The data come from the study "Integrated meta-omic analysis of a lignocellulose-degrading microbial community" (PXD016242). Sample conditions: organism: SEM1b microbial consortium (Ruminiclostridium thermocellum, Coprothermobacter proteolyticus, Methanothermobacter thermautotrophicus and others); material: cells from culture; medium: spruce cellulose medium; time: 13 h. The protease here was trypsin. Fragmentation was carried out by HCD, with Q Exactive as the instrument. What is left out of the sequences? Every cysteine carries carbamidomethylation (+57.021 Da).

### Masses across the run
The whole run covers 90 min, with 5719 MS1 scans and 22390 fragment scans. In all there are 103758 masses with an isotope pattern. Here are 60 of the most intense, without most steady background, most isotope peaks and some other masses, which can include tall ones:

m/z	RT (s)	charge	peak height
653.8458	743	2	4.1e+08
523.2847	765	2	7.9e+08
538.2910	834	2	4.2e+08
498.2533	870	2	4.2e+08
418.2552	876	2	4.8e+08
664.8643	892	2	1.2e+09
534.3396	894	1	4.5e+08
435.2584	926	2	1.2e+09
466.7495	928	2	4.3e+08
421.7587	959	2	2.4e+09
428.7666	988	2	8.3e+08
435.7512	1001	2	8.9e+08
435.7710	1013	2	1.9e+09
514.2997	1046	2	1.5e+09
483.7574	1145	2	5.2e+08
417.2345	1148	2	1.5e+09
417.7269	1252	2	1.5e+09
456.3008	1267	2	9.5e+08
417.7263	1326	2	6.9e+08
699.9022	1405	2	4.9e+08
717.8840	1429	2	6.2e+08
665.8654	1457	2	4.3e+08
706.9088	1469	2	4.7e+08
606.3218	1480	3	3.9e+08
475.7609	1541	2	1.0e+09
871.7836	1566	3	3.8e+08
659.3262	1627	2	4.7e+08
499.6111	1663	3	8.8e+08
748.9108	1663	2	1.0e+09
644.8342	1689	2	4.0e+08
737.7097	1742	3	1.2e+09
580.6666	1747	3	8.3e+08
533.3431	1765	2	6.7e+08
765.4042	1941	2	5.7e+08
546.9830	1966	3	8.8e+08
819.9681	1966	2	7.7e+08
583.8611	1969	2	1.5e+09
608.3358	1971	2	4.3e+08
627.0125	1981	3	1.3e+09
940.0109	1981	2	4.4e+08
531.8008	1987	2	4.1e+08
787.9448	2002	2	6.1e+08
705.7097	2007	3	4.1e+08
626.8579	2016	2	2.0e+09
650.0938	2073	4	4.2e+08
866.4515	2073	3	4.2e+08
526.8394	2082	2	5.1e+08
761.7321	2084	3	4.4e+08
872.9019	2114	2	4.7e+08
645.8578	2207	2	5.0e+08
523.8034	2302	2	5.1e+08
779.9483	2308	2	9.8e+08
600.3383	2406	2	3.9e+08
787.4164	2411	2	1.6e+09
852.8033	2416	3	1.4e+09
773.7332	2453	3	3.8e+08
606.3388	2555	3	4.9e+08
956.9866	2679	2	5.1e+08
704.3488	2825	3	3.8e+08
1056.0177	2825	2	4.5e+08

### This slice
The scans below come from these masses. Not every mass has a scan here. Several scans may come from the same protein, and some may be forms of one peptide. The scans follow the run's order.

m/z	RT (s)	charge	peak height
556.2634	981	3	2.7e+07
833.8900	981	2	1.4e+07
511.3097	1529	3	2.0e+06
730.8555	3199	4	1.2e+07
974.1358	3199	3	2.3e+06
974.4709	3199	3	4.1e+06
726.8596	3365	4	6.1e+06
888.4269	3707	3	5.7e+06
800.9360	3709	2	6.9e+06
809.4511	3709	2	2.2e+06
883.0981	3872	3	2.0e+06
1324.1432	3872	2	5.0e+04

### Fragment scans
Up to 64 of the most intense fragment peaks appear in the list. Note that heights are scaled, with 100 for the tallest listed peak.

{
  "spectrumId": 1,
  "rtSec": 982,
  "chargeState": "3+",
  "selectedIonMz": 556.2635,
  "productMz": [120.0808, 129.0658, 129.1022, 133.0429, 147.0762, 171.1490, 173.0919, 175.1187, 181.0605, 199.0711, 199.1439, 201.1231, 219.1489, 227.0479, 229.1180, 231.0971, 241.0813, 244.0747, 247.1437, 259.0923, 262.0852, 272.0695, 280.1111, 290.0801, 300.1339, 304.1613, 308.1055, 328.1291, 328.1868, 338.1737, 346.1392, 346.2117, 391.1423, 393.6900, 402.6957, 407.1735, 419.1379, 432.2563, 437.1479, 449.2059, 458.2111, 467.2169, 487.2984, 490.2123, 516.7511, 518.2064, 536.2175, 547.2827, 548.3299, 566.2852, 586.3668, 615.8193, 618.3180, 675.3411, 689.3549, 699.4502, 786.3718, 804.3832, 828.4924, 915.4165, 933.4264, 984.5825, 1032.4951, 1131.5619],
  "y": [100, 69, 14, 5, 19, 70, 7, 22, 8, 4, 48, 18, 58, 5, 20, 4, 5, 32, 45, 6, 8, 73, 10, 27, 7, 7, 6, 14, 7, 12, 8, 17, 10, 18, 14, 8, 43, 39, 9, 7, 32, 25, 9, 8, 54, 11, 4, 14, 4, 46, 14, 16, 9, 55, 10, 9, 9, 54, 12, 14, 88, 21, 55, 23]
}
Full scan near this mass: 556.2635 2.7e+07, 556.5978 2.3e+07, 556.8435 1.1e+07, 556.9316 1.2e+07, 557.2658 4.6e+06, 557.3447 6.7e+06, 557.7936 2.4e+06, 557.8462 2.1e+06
Top hit: ECFVVVEEGADKER
Match confidence: 0.99
From: Meso-diaminopimelate D-dehydrogenase (ddh, A3DDX7, Acetivibrio thermocellus)
Explained peaks:
ion	m/z
imm. F	120.0808
internal GA	129.0658
imm. C(cam)	133.0429
internal VV-CO	171.1490
y1+	175.1187
internal VV	199.1439
internal VE-CO	201.1231
internal FV-CO	219.1489
internal VE	229.1180
internal EE-CO	231.0971
internal EE-H2O	241.0813
internal FV	247.1437
internal EE	259.0923
a2+	262.0852
b2-H2O+	272.0695
internal CF-CO	280.1111
b2+	290.0801
y2+	304.1613
internal CF	308.1055
internal VVE	328.1868
y6++	338.1737
internal FVV	346.2117
y7-H2O++	393.6900
y7++	402.6957
internal CFV	407.1735
b3-H2O+	419.1379
y3+	432.2563
b3+	437.1479
y8-H2O++	458.2111
y8++	467.2169
y9++	516.7511
b4-H2O+	518.2064
b4+	536.2175
y4+	547.2827
y10++	566.2852
y11++	615.8193
y5+	618.3180
y6+	675.3411
y12++	689.3549
y7-H2O+	786.3718
y7+	804.3832
y8-H2O+	915.4165
y8+	933.4264
y9+	1032.4951
y10+	1131.5619
Another precursor seems to contribute: KGVEIVGVVGR, 2+, precursor 556.84. Ions: y5+ 487.2984, y6+ 586.3668, y7+ 699.4502, y8+ 828.4924, y10+ 984.5825

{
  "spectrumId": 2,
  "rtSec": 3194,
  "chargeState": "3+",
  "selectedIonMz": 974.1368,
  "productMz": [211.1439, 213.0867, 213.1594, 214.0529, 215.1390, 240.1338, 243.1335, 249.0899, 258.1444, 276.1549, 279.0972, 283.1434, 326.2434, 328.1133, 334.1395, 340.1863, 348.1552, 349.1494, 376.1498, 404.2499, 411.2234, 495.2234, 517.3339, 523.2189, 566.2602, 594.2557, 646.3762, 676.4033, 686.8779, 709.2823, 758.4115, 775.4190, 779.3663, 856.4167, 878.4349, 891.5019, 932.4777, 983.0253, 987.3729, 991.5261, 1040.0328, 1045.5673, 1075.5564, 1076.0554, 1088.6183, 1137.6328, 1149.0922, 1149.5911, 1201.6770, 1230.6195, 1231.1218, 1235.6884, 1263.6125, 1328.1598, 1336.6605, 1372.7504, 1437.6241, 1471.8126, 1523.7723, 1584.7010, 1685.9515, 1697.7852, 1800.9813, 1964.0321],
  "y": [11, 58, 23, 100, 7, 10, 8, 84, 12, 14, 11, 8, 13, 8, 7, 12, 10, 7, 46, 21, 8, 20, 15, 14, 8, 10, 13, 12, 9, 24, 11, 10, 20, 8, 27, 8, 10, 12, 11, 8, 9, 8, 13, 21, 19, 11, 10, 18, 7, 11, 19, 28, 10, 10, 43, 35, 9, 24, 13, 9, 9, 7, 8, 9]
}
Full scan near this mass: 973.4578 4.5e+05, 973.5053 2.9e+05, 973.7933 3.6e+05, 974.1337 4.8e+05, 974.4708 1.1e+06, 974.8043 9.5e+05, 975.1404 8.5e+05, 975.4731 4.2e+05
Top hit: TM(ox)PDYFADYDTIVHFISLEELKEK
Match confidence: 0.99
From: Meso-diaminopimelate D-dehydrogenase (ddh, A3DDX7, Acetivibrio thermocellus)
Explained peaks:
ion	m/z
b2+	249.0899
y2-H2O+	258.1444
y2+	276.1549
internal FAD	334.1395
internal PDY	376.1498
y3+	404.2499
y4+	517.3339
internal PDYF	523.2189
internal PDYFA	594.2557
y5+	646.3762
y11++	686.8779
internal PDYFAD	709.2823
y6+	775.4190
y17++	1040.0328
y18++	1075.5564
y18++ isotope	1076.0554
y9+	1088.6183
y19++	1149.0922
y19++ isotope	1149.5911
y20++	1230.6195
y20++ isotope	1231.1218
y10+	1235.6884
y22++	1336.6605
y11+	1372.7504
y12+	1471.8126
y14+	1685.9515
y15+	1800.9813
y16+	1964.0321
Another precursor seems to contribute: VLLVGDDVFVTNPAIFTK, 2+, precursor 974.54. Ions: b2+ 213.1594, b3+ 326.2434, y6+ 676.4033, y10+ 1137.6328, y14+ 1523.7723

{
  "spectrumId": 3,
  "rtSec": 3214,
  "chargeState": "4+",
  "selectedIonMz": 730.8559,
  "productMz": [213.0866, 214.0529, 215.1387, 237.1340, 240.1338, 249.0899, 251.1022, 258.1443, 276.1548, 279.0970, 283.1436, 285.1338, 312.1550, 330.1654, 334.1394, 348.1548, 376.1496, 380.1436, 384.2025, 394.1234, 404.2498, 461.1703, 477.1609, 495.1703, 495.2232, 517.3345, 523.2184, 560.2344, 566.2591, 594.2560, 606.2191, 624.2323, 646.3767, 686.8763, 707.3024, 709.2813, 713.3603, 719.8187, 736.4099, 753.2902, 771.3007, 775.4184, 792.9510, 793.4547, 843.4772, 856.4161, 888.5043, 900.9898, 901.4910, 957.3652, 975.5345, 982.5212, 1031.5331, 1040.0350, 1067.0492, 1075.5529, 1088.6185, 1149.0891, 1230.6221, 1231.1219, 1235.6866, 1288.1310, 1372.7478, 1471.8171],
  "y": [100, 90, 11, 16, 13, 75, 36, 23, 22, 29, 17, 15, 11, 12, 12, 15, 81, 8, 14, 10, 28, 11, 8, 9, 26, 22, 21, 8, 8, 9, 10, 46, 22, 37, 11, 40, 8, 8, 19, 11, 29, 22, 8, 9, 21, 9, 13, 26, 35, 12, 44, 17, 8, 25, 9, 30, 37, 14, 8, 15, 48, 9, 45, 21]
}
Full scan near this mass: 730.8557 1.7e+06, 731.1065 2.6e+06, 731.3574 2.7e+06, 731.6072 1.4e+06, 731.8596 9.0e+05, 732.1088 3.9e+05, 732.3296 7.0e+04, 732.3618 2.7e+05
Same neutral mass as scan 2, at another charge and at about the same time. The peaks in common include scan 2's y10+, y11+, y11++, y12+, y17++, y18++, y19++ and y20++.
Top hit: TM(ox)PDYFADYDTIVHFISLEELKEK
Match confidence: 0.99
From: Meso-diaminopimelate D-dehydrogenase (ddh, A3DDX7, Acetivibrio thermocellus)
Explained peaks:
ion	m/z
internal PD	213.0866
internal TI	215.1387
internal VH	237.1340
b2+	249.0899
internal DY-CO	251.1022
y2-H2O+	258.1443
y2+	276.1548
internal DY	279.0970
internal HF	285.1338
internal DTI-H2O	312.1550
internal DTI	330.1654
internal FAD	334.1394
internal PDY	376.1496
internal YDT	380.1436
internal VHF	384.2025
internal DYD	394.1234
y3+	404.2498
b4+	461.1703
internal DYDT	495.1703
y4+	517.3345
internal PDYF	523.2184
b5-CH4SO+	560.2344
internal PDYFA	594.2560
b5-H2O+	606.2191
b5+	624.2323
y5+	646.3767
y11++	686.8763
b6-CH4SO+	707.3024
internal PDYFAD	709.2813
y12++	736.4099
b6-H2O+	753.2902
b6+	771.3007
y6+	775.4184
y13++	792.9510
y13++ isotope	793.4547
y14++	843.4772
y7+	888.5043
y15++	900.9898
y15++ isotope	901.4910
b8+	957.3652
y8+	975.5345
y16++	982.5212
y17++	1040.0350
y18-NH3++	1067.0492
y18++	1075.5529
y9+	1088.6185
y19++	1149.0891
y20++	1230.6221
y20++ isotope	1231.1219
y10+	1235.6866
y21++	1288.1310
y11+	1372.7478
y12+	1471.8171

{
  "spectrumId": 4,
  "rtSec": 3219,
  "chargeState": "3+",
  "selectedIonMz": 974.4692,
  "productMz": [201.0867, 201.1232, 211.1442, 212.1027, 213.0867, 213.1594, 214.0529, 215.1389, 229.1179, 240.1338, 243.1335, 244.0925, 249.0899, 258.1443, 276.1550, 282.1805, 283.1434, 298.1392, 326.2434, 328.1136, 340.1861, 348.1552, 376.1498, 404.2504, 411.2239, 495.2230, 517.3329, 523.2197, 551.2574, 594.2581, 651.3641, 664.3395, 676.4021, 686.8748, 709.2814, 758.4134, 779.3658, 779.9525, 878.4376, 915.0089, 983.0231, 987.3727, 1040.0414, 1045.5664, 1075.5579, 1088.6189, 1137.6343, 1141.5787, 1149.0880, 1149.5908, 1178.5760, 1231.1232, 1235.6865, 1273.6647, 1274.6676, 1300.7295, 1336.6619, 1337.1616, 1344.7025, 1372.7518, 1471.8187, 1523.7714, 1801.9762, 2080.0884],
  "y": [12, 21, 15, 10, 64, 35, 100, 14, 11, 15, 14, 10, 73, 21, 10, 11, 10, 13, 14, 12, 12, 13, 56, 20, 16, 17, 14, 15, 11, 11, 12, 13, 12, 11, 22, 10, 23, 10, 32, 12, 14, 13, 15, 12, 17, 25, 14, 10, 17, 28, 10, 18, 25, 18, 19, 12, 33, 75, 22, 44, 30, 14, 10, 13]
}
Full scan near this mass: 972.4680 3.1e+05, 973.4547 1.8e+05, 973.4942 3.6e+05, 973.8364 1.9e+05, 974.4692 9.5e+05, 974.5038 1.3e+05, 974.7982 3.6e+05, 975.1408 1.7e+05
Top hit: TM(ox)PDYFADYDTIVHFISLEELKEK via the M+1 peak
Match confidence: 0.90
From: Meso-diaminopimelate D-dehydrogenase (ddh, A3DDX7, Acetivibrio thermocellus)
Explained peaks:
ion	m/z
b2+	249.0899
y2-H2O+	258.1443
y2+	276.1550
internal PDY	376.1498
y3+	404.2504
y4+	517.3329
internal PDYF	523.2197
internal PDYFA	594.2581
y11++	686.8748
internal PDYFAD	709.2814
y17++	1040.0414
y18++	1075.5579
y9+	1088.6189
y19++	1149.0880
y19++ isotope	1149.5908
y10+	1235.6865
y22++	1336.6619
y22++ isotope	1337.1616
y11+	1372.7518
y12+	1471.8187

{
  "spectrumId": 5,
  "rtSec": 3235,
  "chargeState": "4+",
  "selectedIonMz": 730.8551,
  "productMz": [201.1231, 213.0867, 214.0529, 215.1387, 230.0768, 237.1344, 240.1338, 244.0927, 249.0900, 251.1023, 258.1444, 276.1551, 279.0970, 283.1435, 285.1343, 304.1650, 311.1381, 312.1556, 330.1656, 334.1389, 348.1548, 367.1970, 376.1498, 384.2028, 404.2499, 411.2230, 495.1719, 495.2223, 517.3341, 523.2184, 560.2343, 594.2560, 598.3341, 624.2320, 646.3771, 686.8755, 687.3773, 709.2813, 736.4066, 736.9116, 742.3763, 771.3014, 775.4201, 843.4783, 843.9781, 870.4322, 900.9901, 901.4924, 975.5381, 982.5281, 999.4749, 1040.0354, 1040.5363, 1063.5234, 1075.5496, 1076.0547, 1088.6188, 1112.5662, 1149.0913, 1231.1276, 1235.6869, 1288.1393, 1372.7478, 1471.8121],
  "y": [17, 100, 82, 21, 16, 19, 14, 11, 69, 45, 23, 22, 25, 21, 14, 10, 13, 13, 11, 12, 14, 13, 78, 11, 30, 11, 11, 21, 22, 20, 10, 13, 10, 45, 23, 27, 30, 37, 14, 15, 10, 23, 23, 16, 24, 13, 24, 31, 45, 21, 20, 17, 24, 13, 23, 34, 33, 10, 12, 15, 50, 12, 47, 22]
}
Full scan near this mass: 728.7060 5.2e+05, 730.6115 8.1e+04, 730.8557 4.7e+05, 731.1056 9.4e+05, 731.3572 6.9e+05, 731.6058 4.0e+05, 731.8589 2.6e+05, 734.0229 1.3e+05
The same neutral mass as scan 2, at another charge. Shared peaks include scan 2's y9+, y10+, y11+, y11++, y12+, y17++, y18++ and y19++.
Top hit: TM(ox)PDYFADYDTIVHFISLEELKEK
Match confidence: 0.99
From: Meso-diaminopimelate D-dehydrogenase (ddh, A3DDX7, Acetivibrio thermocellus)
Explained peaks:
ion	m/z
internal IS	201.1231
internal PD	213.0867
internal TI	215.1387
internal VH	237.1344
b2+	249.0900
internal DY-CO	251.1023
y2-H2O+	258.1444
y2+	276.1551
internal DY	279.0970
internal YF-CO	283.1435
internal HF	285.1343
internal YF	311.1381
internal DTI-H2O	312.1556
internal DTI	330.1656
internal FAD	334.1389
internal PDY	376.1498
internal VHF	384.2028
y3+	404.2499
internal DYDT	495.1719
y4+	517.3341
internal PDYF	523.2184
b5-CH4SO+	560.2343
internal PDYFA	594.2560
b5+	624.2320
y5+	646.3771
y11++	686.8755
y11++ isotope	687.3773
internal PDYFAD	709.2813
y12++	736.4066
y12++ isotope	736.9116
b6+	771.3014
y6+	775.4201
y14++	843.4783
y14++ isotope	843.9781
y15++	900.9901
y15++ isotope	901.4924
y8+	975.5381
y16++	982.5281
y17++	1040.0354
y17++ isotope	1040.5363
y18++	1075.5496
y18++ isotope	1076.0547
y9+	1088.6188
y19++	1149.0913
y10+	1235.6869
y21++	1288.1393
y11+	1372.7478
y12+	1471.8121

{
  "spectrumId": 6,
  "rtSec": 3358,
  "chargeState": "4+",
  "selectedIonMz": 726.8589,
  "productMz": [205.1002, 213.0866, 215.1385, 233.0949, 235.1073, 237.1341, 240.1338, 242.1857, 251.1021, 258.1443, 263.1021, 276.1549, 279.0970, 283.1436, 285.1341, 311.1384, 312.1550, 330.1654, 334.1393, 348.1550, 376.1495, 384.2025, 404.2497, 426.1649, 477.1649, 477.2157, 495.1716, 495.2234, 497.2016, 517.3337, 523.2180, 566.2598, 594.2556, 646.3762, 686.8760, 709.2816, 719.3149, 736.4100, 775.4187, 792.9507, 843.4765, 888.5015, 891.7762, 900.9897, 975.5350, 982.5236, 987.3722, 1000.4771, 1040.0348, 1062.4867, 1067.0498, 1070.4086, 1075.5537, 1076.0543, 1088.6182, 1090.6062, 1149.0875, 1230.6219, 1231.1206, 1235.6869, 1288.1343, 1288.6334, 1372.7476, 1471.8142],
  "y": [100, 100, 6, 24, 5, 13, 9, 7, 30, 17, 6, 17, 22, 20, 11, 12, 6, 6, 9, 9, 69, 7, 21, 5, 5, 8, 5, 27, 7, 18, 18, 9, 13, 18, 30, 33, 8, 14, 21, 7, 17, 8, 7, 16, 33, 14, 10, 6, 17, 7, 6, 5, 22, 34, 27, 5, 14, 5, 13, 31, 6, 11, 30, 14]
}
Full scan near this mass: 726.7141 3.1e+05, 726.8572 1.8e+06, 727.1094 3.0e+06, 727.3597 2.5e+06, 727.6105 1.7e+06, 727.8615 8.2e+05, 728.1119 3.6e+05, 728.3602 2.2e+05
Relative to scan 2, this peptide measures about 15.98 Da lighter. The peaks in common include that scan's y10+, y11+, y11++, y12+, y17++, y18++, y19++ and y20++.
Top hit: TMPDYFADYDTIVHFISLEELKEK
Match confidence: 0.99
From: Meso-diaminopimelate D-dehydrogenase (ddh, A3DDX7, Acetivibrio thermocellus)
Explained peaks:
ion	m/z
a2+	205.1002
internal PD	213.0866
internal TI	215.1385
b2+	233.0949
internal VH	237.1341
internal LK	242.1857
internal DY-CO	251.1021
y2-H2O+	258.1443
y2+	276.1549
internal DY	279.0970
internal YF-CO	283.1436
internal HF	285.1341
internal YF	311.1384
internal DTI-H2O	312.1550
internal DTI	330.1654
internal FAD	334.1393
internal PDY	376.1495
internal VHF	384.2025
y3+	404.2497
internal DYF	426.1649
internal DYDT	495.1716
internal DYFA	497.2016
y4+	517.3337
internal PDYF	523.2180
internal PDYFA	594.2556
y5+	646.3762
y11++	686.8760
internal PDYFAD	709.2816
y12++	736.4100
y6+	775.4187
y13++	792.9507
y14++	843.4765
y7+	888.5015
y15++	900.9897
y8+	975.5350
y16++	982.5236
y17++	1040.0348
y18-NH3++	1067.0498
y18++	1075.5537
y18++ isotope	1076.0543
y9+	1088.6182
y19++	1149.0875
y20++	1230.6219
y20++ isotope	1231.1206
y10+	1235.6869
y21++	1288.1343
y21++ isotope	1288.6334
y11+	1372.7476
y12+	1471.8142

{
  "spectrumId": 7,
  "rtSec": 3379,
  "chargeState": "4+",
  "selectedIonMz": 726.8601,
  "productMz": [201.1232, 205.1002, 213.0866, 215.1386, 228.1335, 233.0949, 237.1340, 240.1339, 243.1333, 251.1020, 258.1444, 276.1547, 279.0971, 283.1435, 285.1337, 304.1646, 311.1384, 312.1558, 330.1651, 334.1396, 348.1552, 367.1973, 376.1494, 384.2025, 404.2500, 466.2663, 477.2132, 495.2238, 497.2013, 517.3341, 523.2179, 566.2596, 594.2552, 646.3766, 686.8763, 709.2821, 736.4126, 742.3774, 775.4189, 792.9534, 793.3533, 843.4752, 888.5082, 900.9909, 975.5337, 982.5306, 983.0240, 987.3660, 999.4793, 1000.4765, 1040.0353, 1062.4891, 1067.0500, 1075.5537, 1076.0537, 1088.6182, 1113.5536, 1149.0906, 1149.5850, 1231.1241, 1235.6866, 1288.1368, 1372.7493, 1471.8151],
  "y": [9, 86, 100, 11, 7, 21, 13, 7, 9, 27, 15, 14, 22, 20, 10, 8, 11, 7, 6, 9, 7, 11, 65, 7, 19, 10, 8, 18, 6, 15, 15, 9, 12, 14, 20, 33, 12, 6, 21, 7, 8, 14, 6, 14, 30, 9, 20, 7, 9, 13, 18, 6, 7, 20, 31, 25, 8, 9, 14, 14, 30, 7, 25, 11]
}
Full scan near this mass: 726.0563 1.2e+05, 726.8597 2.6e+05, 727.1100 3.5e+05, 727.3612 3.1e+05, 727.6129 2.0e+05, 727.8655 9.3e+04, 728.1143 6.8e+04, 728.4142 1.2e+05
Same precursor as scan 6 and at about the same time. The peaks in common include that scan's y13++, y14++, y15++, y16++, y17++, y18++, y19++ and y21++.
Top hit: TMPDYFADYDTIVHFISLEELKEK
Match confidence: 0.90
From: Meso-diaminopimelate D-dehydrogenase (ddh, A3DDX7, Acetivibrio thermocellus)
Explained peaks:
ion	m/z
internal IS	201.1232
a2+	205.1002
internal PD	213.0866
internal TI	215.1386
b2+	233.0949
internal VH	237.1340
internal LE	243.1333
internal DY-CO	251.1020
y2-H2O+	258.1444
y2+	276.1547
internal DY	279.0971
internal YF-CO	283.1435
internal HF	285.1337
internal YF	311.1384
internal DTI-H2O	312.1558
internal DTI	330.1651
internal FAD	334.1396
internal PDY	376.1494
internal VHF	384.2025
y3+	404.2500
internal DYFA	497.2013
y4+	517.3341
internal PDYF	523.2179
internal PDYFA	594.2552
y5+	646.3766
y11++	686.8763
internal PDYFAD	709.2821
y12++	736.4126
y6+	775.4189
y13++	792.9534
y14++	843.4752
y7+	888.5082
y15++	900.9909
y8+	975.5337
y16++	982.5306
y16++ isotope	983.0240
y17++	1040.0353
y18-NH3++	1067.0500
y18++	1075.5537
y18++ isotope	1076.0537
y9+	1088.6182
y19++	1149.0906
y19++ isotope	1149.5850
y10+	1235.6866
y21++	1288.1368
y11+	1372.7493
y12+	1471.8151

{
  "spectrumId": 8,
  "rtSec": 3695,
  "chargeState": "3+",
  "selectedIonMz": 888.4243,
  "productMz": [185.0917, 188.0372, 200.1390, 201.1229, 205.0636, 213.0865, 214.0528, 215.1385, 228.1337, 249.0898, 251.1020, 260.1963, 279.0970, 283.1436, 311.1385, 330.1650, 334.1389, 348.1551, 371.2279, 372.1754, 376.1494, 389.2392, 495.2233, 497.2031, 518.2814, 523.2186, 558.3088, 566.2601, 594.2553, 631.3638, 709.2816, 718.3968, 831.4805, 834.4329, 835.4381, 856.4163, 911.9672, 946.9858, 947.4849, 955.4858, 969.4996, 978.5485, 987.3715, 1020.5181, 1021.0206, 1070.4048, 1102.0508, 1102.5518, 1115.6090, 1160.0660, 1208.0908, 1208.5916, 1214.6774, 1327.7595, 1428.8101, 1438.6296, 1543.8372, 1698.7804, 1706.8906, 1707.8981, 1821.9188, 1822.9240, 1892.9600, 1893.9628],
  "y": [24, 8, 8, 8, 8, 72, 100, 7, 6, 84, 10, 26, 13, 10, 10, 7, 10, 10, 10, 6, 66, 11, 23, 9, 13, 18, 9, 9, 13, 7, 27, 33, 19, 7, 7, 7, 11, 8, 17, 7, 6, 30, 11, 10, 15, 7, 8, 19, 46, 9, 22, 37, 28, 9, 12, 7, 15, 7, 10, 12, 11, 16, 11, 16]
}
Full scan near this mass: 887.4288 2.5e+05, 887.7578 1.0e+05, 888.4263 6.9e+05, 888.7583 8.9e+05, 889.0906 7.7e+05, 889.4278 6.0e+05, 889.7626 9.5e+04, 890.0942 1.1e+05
Against scan 2, the neutral mass is about 257.14 Da lighter. The peaks in common include that scan's b2+. Moved by the same mass: scan 2's y4+ to 260.1963 (y2+ here), y5+ to 389.2392 (y3+ here), y6+ to 518.2814 (y4+ here), y9+ to 831.4805 (y7+ here), y10+ to 978.5485 (y8+ here).
Top hit: TM(ox)PDYFADYDTIVHFISLEELK
Match confidence: 0.99
From: Meso-diaminopimelate D-dehydrogenase (ddh, A3DDX7, Acetivibrio thermocellus)
Explained peaks:
ion	m/z
b2-CH4SO+	185.0917
b2+	249.0898
y2+	260.1963
internal DTI	330.1650
internal FAD	334.1389
y3-H2O+	371.2279
internal LEE	372.1754
internal PDY	376.1494
y3+	389.2392
internal DYFA	497.2031
y4+	518.2814
internal PDYF	523.2186
y9++	558.3088
internal PDYFA	594.2553
y5+	631.3638
internal PDYFAD	709.2816
y6+	718.3968
y7+	831.4805
y16++	946.9858
y16++ isotope	947.4849
y8+	978.5485
y17++	1020.5181
y17++ isotope	1021.0206
y18++	1102.0508
y18++ isotope	1102.5518
y9+	1115.6090
y20++	1208.0908
y20++ isotope	1208.5916
y10+	1214.6774
y11+	1327.7595
y12+	1428.8101
y13+	1543.8372
y14+	1706.8906
y14+ isotope	1707.8981
y15+	1821.9188
y15+ isotope	1822.9240
y16+	1892.9600
y16+ isotope	1893.9628

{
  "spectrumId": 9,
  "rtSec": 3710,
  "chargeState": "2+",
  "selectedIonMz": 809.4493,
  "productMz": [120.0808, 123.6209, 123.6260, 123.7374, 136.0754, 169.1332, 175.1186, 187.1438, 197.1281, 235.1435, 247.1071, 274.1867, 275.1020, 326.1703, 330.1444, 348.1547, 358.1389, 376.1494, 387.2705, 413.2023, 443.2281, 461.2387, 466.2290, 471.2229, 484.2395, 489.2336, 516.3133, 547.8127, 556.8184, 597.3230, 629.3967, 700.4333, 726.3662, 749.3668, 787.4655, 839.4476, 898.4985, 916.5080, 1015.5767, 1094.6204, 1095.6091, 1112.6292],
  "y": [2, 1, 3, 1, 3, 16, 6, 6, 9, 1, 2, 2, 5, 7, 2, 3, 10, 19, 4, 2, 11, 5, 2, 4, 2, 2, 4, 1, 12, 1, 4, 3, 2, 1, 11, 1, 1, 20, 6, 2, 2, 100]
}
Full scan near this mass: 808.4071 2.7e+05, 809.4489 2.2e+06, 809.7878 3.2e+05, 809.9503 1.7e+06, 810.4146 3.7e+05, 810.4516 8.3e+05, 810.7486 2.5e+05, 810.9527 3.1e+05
Top hit: QYTIPVESAIELVR
Match confidence: 0.99
From: Meso-diaminopimelate D-dehydrogenase (ddh, A3DDX7, Acetivibrio thermocellus)
Explained peaks:
ion	m/z
imm. Y	136.0754
internal PV-CO	169.1332
y1+	175.1186
internal PV	197.1281
y2+	274.1867
b2-NH3+	275.1020
internal PVE	326.1703
b3-NH3+	376.1494
y3+	387.2705
internal PVES	413.2023
internal PVESA	484.2395
b4-NH3+	489.2336
y4+	516.3133
y10-H2O++	547.8127
y10++	556.8184
internal PVESAI	597.3230
y5+	629.3967
y6+	700.4333
y7+	787.4655
y8-H2O+	898.4985
y8+	916.5080
y9+	1015.5767
y10-H2O+	1094.6204
y10-NH3+	1095.6091
y10+	1112.6292

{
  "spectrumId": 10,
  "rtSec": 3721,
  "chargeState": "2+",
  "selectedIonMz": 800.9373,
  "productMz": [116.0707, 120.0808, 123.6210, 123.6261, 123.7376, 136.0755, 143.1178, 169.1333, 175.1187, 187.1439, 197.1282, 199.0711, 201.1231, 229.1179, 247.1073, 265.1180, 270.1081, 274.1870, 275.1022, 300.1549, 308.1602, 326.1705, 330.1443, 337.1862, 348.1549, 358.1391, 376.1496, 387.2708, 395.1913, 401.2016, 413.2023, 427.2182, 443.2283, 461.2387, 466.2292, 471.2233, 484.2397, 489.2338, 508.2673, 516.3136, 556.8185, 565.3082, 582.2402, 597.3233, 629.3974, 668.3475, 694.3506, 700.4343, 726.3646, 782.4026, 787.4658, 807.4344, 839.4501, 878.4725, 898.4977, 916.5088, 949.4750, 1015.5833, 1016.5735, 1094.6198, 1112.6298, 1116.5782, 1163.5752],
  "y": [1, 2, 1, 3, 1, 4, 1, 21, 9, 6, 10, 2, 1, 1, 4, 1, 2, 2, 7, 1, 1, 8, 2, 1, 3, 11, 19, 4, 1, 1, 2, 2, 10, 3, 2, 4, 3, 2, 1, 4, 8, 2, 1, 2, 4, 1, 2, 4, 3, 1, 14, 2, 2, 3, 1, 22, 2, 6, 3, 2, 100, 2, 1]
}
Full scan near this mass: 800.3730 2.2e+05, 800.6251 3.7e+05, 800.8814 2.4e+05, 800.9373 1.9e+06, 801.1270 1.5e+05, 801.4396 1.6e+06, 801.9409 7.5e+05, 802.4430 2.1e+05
Relative to scan 9, this peptide measures about 17.02 Da lighter. Shared peaks include scan 9's y4+, y5+, y6+, y7+, y8+, y9+, y10+ and y10++.
Top hit: (pyro)-QYTIPVESAIELVR
Match confidence: 0.99
From: Meso-diaminopimelate D-dehydrogenase (ddh, A3DDX7, Acetivibrio thermocellus)
Explained peaks:
ion	m/z
imm. Y	136.0755
internal PV-CO	169.1333
y1+	175.1187
internal PV	197.1282
internal VE-CO	201.1231
internal VE	229.1179
a2+	247.1073
internal YT	265.1180
y2+	274.1870
b2+	275.1022
internal PVE-H2O	308.1602
internal PVE	326.1705
a3+	348.1549
b3-H2O+	358.1391
b3+	376.1496
y3+	387.2708
internal ESAI	401.2016
internal PVES	413.2023
a4+	461.2387
b4-H2O+	471.2233
internal PVESA	484.2397
b4+	489.2338
y4+	516.3136
y10++	556.8185
internal PVESAI	597.3233
y5+	629.3974
y6+	700.4343
y7+	787.4658
y8-H2O+	898.4977
y8+	916.5088
y9+	1015.5833
y10-H2O+	1094.6198
y10+	1112.6298

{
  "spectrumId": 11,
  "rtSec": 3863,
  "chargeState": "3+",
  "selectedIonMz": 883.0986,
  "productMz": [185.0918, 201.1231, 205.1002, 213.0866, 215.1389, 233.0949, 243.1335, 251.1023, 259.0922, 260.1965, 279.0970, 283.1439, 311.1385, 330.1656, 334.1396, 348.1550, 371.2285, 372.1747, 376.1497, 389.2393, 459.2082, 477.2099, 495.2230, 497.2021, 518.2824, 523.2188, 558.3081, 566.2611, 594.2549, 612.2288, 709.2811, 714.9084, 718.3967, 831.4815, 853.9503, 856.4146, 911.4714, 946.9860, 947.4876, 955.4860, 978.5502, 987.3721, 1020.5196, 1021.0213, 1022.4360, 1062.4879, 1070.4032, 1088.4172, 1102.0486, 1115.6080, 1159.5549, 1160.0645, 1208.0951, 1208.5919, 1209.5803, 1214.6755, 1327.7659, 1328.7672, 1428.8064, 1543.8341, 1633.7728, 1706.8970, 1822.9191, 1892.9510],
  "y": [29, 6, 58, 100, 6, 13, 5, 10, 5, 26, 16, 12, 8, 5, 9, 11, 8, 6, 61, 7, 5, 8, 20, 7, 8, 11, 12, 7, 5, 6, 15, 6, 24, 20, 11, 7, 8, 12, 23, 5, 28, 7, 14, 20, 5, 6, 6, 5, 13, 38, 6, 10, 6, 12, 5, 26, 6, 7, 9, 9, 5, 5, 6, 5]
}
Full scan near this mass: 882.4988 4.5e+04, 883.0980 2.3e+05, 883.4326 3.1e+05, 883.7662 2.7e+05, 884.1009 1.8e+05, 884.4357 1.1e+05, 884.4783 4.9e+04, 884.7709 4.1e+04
Against scan 8, this peptide measures about 15.98 Da lighter. Shared peaks include that scan's y12+, y13+, y14+, y16+, y16++, y17++, y18++ and y20++.
Top hit: TMPDYFADYDTIVHFISLEELK
Match confidence: 0.90
From: Meso-diaminopimelate D-dehydrogenase (ddh, A3DDX7, Acetivibrio thermocellus)
Explained peaks:
ion	m/z
internal PD-CO	185.0918
internal IS	201.1231
a2+	205.1002
internal PD	213.0866
internal TI	215.1389
b2+	233.0949
internal LE	243.1335
internal DY-CO	251.1023
internal EE	259.0922
y2+	260.1965
internal DY	279.0970
internal YF-CO	283.1439
internal YF	311.1385
internal DTI	330.1656
internal FAD	334.1396
y3-H2O+	371.2285
internal LEE	372.1747
internal PDY	376.1497
y3+	389.2393
internal SLEE	459.2082
internal DYFA	497.2021
y4+	518.2824
internal PDYF	523.2188
y9++	558.3081
internal PDYFA	594.2549
internal PDYFAD	709.2811
y12++	714.9084
y6+	718.3967
y7+	831.4815
y14++	853.9503
y15++	911.4714
y16++	946.9860
y16++ isotope	947.4876
y8+	978.5502
y17++	1020.5196
y17++ isotope	1021.0213
y18++	1102.0486
y9+	1115.6080
y19++	1159.5549
y19++ isotope	1160.0645
y20++	1208.0951
y20++ isotope	1208.5919
y10+	1214.6755
y11+	1327.7659
y11+ isotope	1328.7672
y12+	1428.8064
y13+	1543.8341
y14+	1706.8970
y16+	1892.9510

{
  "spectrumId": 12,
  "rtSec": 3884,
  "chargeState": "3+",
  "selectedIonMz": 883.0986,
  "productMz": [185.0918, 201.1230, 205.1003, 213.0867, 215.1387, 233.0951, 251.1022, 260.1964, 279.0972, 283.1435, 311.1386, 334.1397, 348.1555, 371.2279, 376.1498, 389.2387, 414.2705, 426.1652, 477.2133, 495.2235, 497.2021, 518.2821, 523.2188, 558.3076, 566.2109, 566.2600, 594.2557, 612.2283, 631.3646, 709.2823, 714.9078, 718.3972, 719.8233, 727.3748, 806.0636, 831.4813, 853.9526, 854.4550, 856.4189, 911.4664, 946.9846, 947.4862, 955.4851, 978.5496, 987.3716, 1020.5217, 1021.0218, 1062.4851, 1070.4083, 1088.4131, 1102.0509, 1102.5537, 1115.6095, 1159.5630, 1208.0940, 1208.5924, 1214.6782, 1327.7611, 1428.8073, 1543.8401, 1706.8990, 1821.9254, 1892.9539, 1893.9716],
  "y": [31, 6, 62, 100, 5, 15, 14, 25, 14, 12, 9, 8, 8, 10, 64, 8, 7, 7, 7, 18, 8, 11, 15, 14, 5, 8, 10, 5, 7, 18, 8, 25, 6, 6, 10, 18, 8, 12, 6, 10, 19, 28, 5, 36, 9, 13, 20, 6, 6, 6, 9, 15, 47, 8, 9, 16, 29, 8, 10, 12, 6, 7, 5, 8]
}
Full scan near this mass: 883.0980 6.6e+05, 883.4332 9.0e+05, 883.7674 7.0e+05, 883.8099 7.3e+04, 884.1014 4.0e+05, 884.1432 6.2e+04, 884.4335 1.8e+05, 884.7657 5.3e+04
Same precursor as scan 11 and at about the same time. The peaks in common include that scan's y14++, y15++, y16+, y16++, y17++, y18++, y19++ and y20++.
Top hit: TMPDYFADYDTIVHFISLEELK
Match confidence: 0.90
From: Meso-diaminopimelate D-dehydrogenase (ddh, A3DDX7, Acetivibrio thermocellus)
Explained peaks:
ion	m/z
internal PD-CO	185.0918
internal IS	201.1230
a2+	205.1003
internal PD	213.0867
internal TI	215.1387
b2+	233.0951
internal DY-CO	251.1022
y2+	260.1964
internal DY	279.0972
internal YF-CO	283.1435
internal YF	311.1386
internal FAD	334.1397
y3-H2O+	371.2279
internal PDY	376.1498
y3+	389.2387
internal DYF	426.1652
internal DYFA	497.2021
y4+	518.2821
internal PDYF	523.2188
y9++	558.3076
internal PDYFA	594.2557
y5+	631.3646
internal PDYFAD	709.2823
y12++	714.9078
y6+	718.3972
y7+	831.4813
y14++	853.9526
y14++ isotope	854.4550
y15++	911.4664
y16++	946.9846
y16++ isotope	947.4862
y8+	978.5496
y17++	1020.5217
y17++ isotope	1021.0218
y18++	1102.0509
y18++ isotope	1102.5537
y9+	1115.6095
y19++	1159.5630
y20++	1208.0940
y20++ isotope	1208.5924
y10+	1214.6782
y11+	1327.7611
y12+	1428.8073
y13+	1543.8401
y14+	1706.8990
y15+	1821.9254
y16+	1892.9539
y16+ isotope	1893.9716

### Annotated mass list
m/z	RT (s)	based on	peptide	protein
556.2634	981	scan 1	ECFVVVEEGADKER	ddh
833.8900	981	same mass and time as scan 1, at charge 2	ECFVVVEEGADKER	ddh
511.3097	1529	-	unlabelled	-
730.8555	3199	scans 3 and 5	TM(ox)PDYFADYDTIVHFISLEELKEK	ddh
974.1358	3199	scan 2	TM(ox)PDYFADYDTIVHFISLEELKEK	ddh
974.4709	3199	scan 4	TM(ox)PDYFADYDTIVHFISLEELKEK via the M+1 peak	ddh
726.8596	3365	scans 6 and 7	TMPDYFADYDTIVHFISLEELKEK	ddh
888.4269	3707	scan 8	TM(ox)PDYFADYDTIVHFISLEELK	ddh
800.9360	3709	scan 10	(pyro)-QYTIPVESAIELVR	ddh
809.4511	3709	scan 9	QYTIPVESAIELVR	ddh
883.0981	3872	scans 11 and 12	TMPDYFADYDTIVHFISLEELK	ddh
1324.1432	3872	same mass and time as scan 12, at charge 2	TMPDYFADYDTIVHFISLEELK	ddh

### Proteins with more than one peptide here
- Scans 1, 2, 3, 4, 5, 6, 7, 8, 9, 10, 11 and 12: 4 peptides of Meso-diaminopimelate D-dehydrogenase (ddh, A3DDX7, Acetivibrio thermocellus). These scans cover residues 177-190, 206-219 and 226-249 of its 334 residues.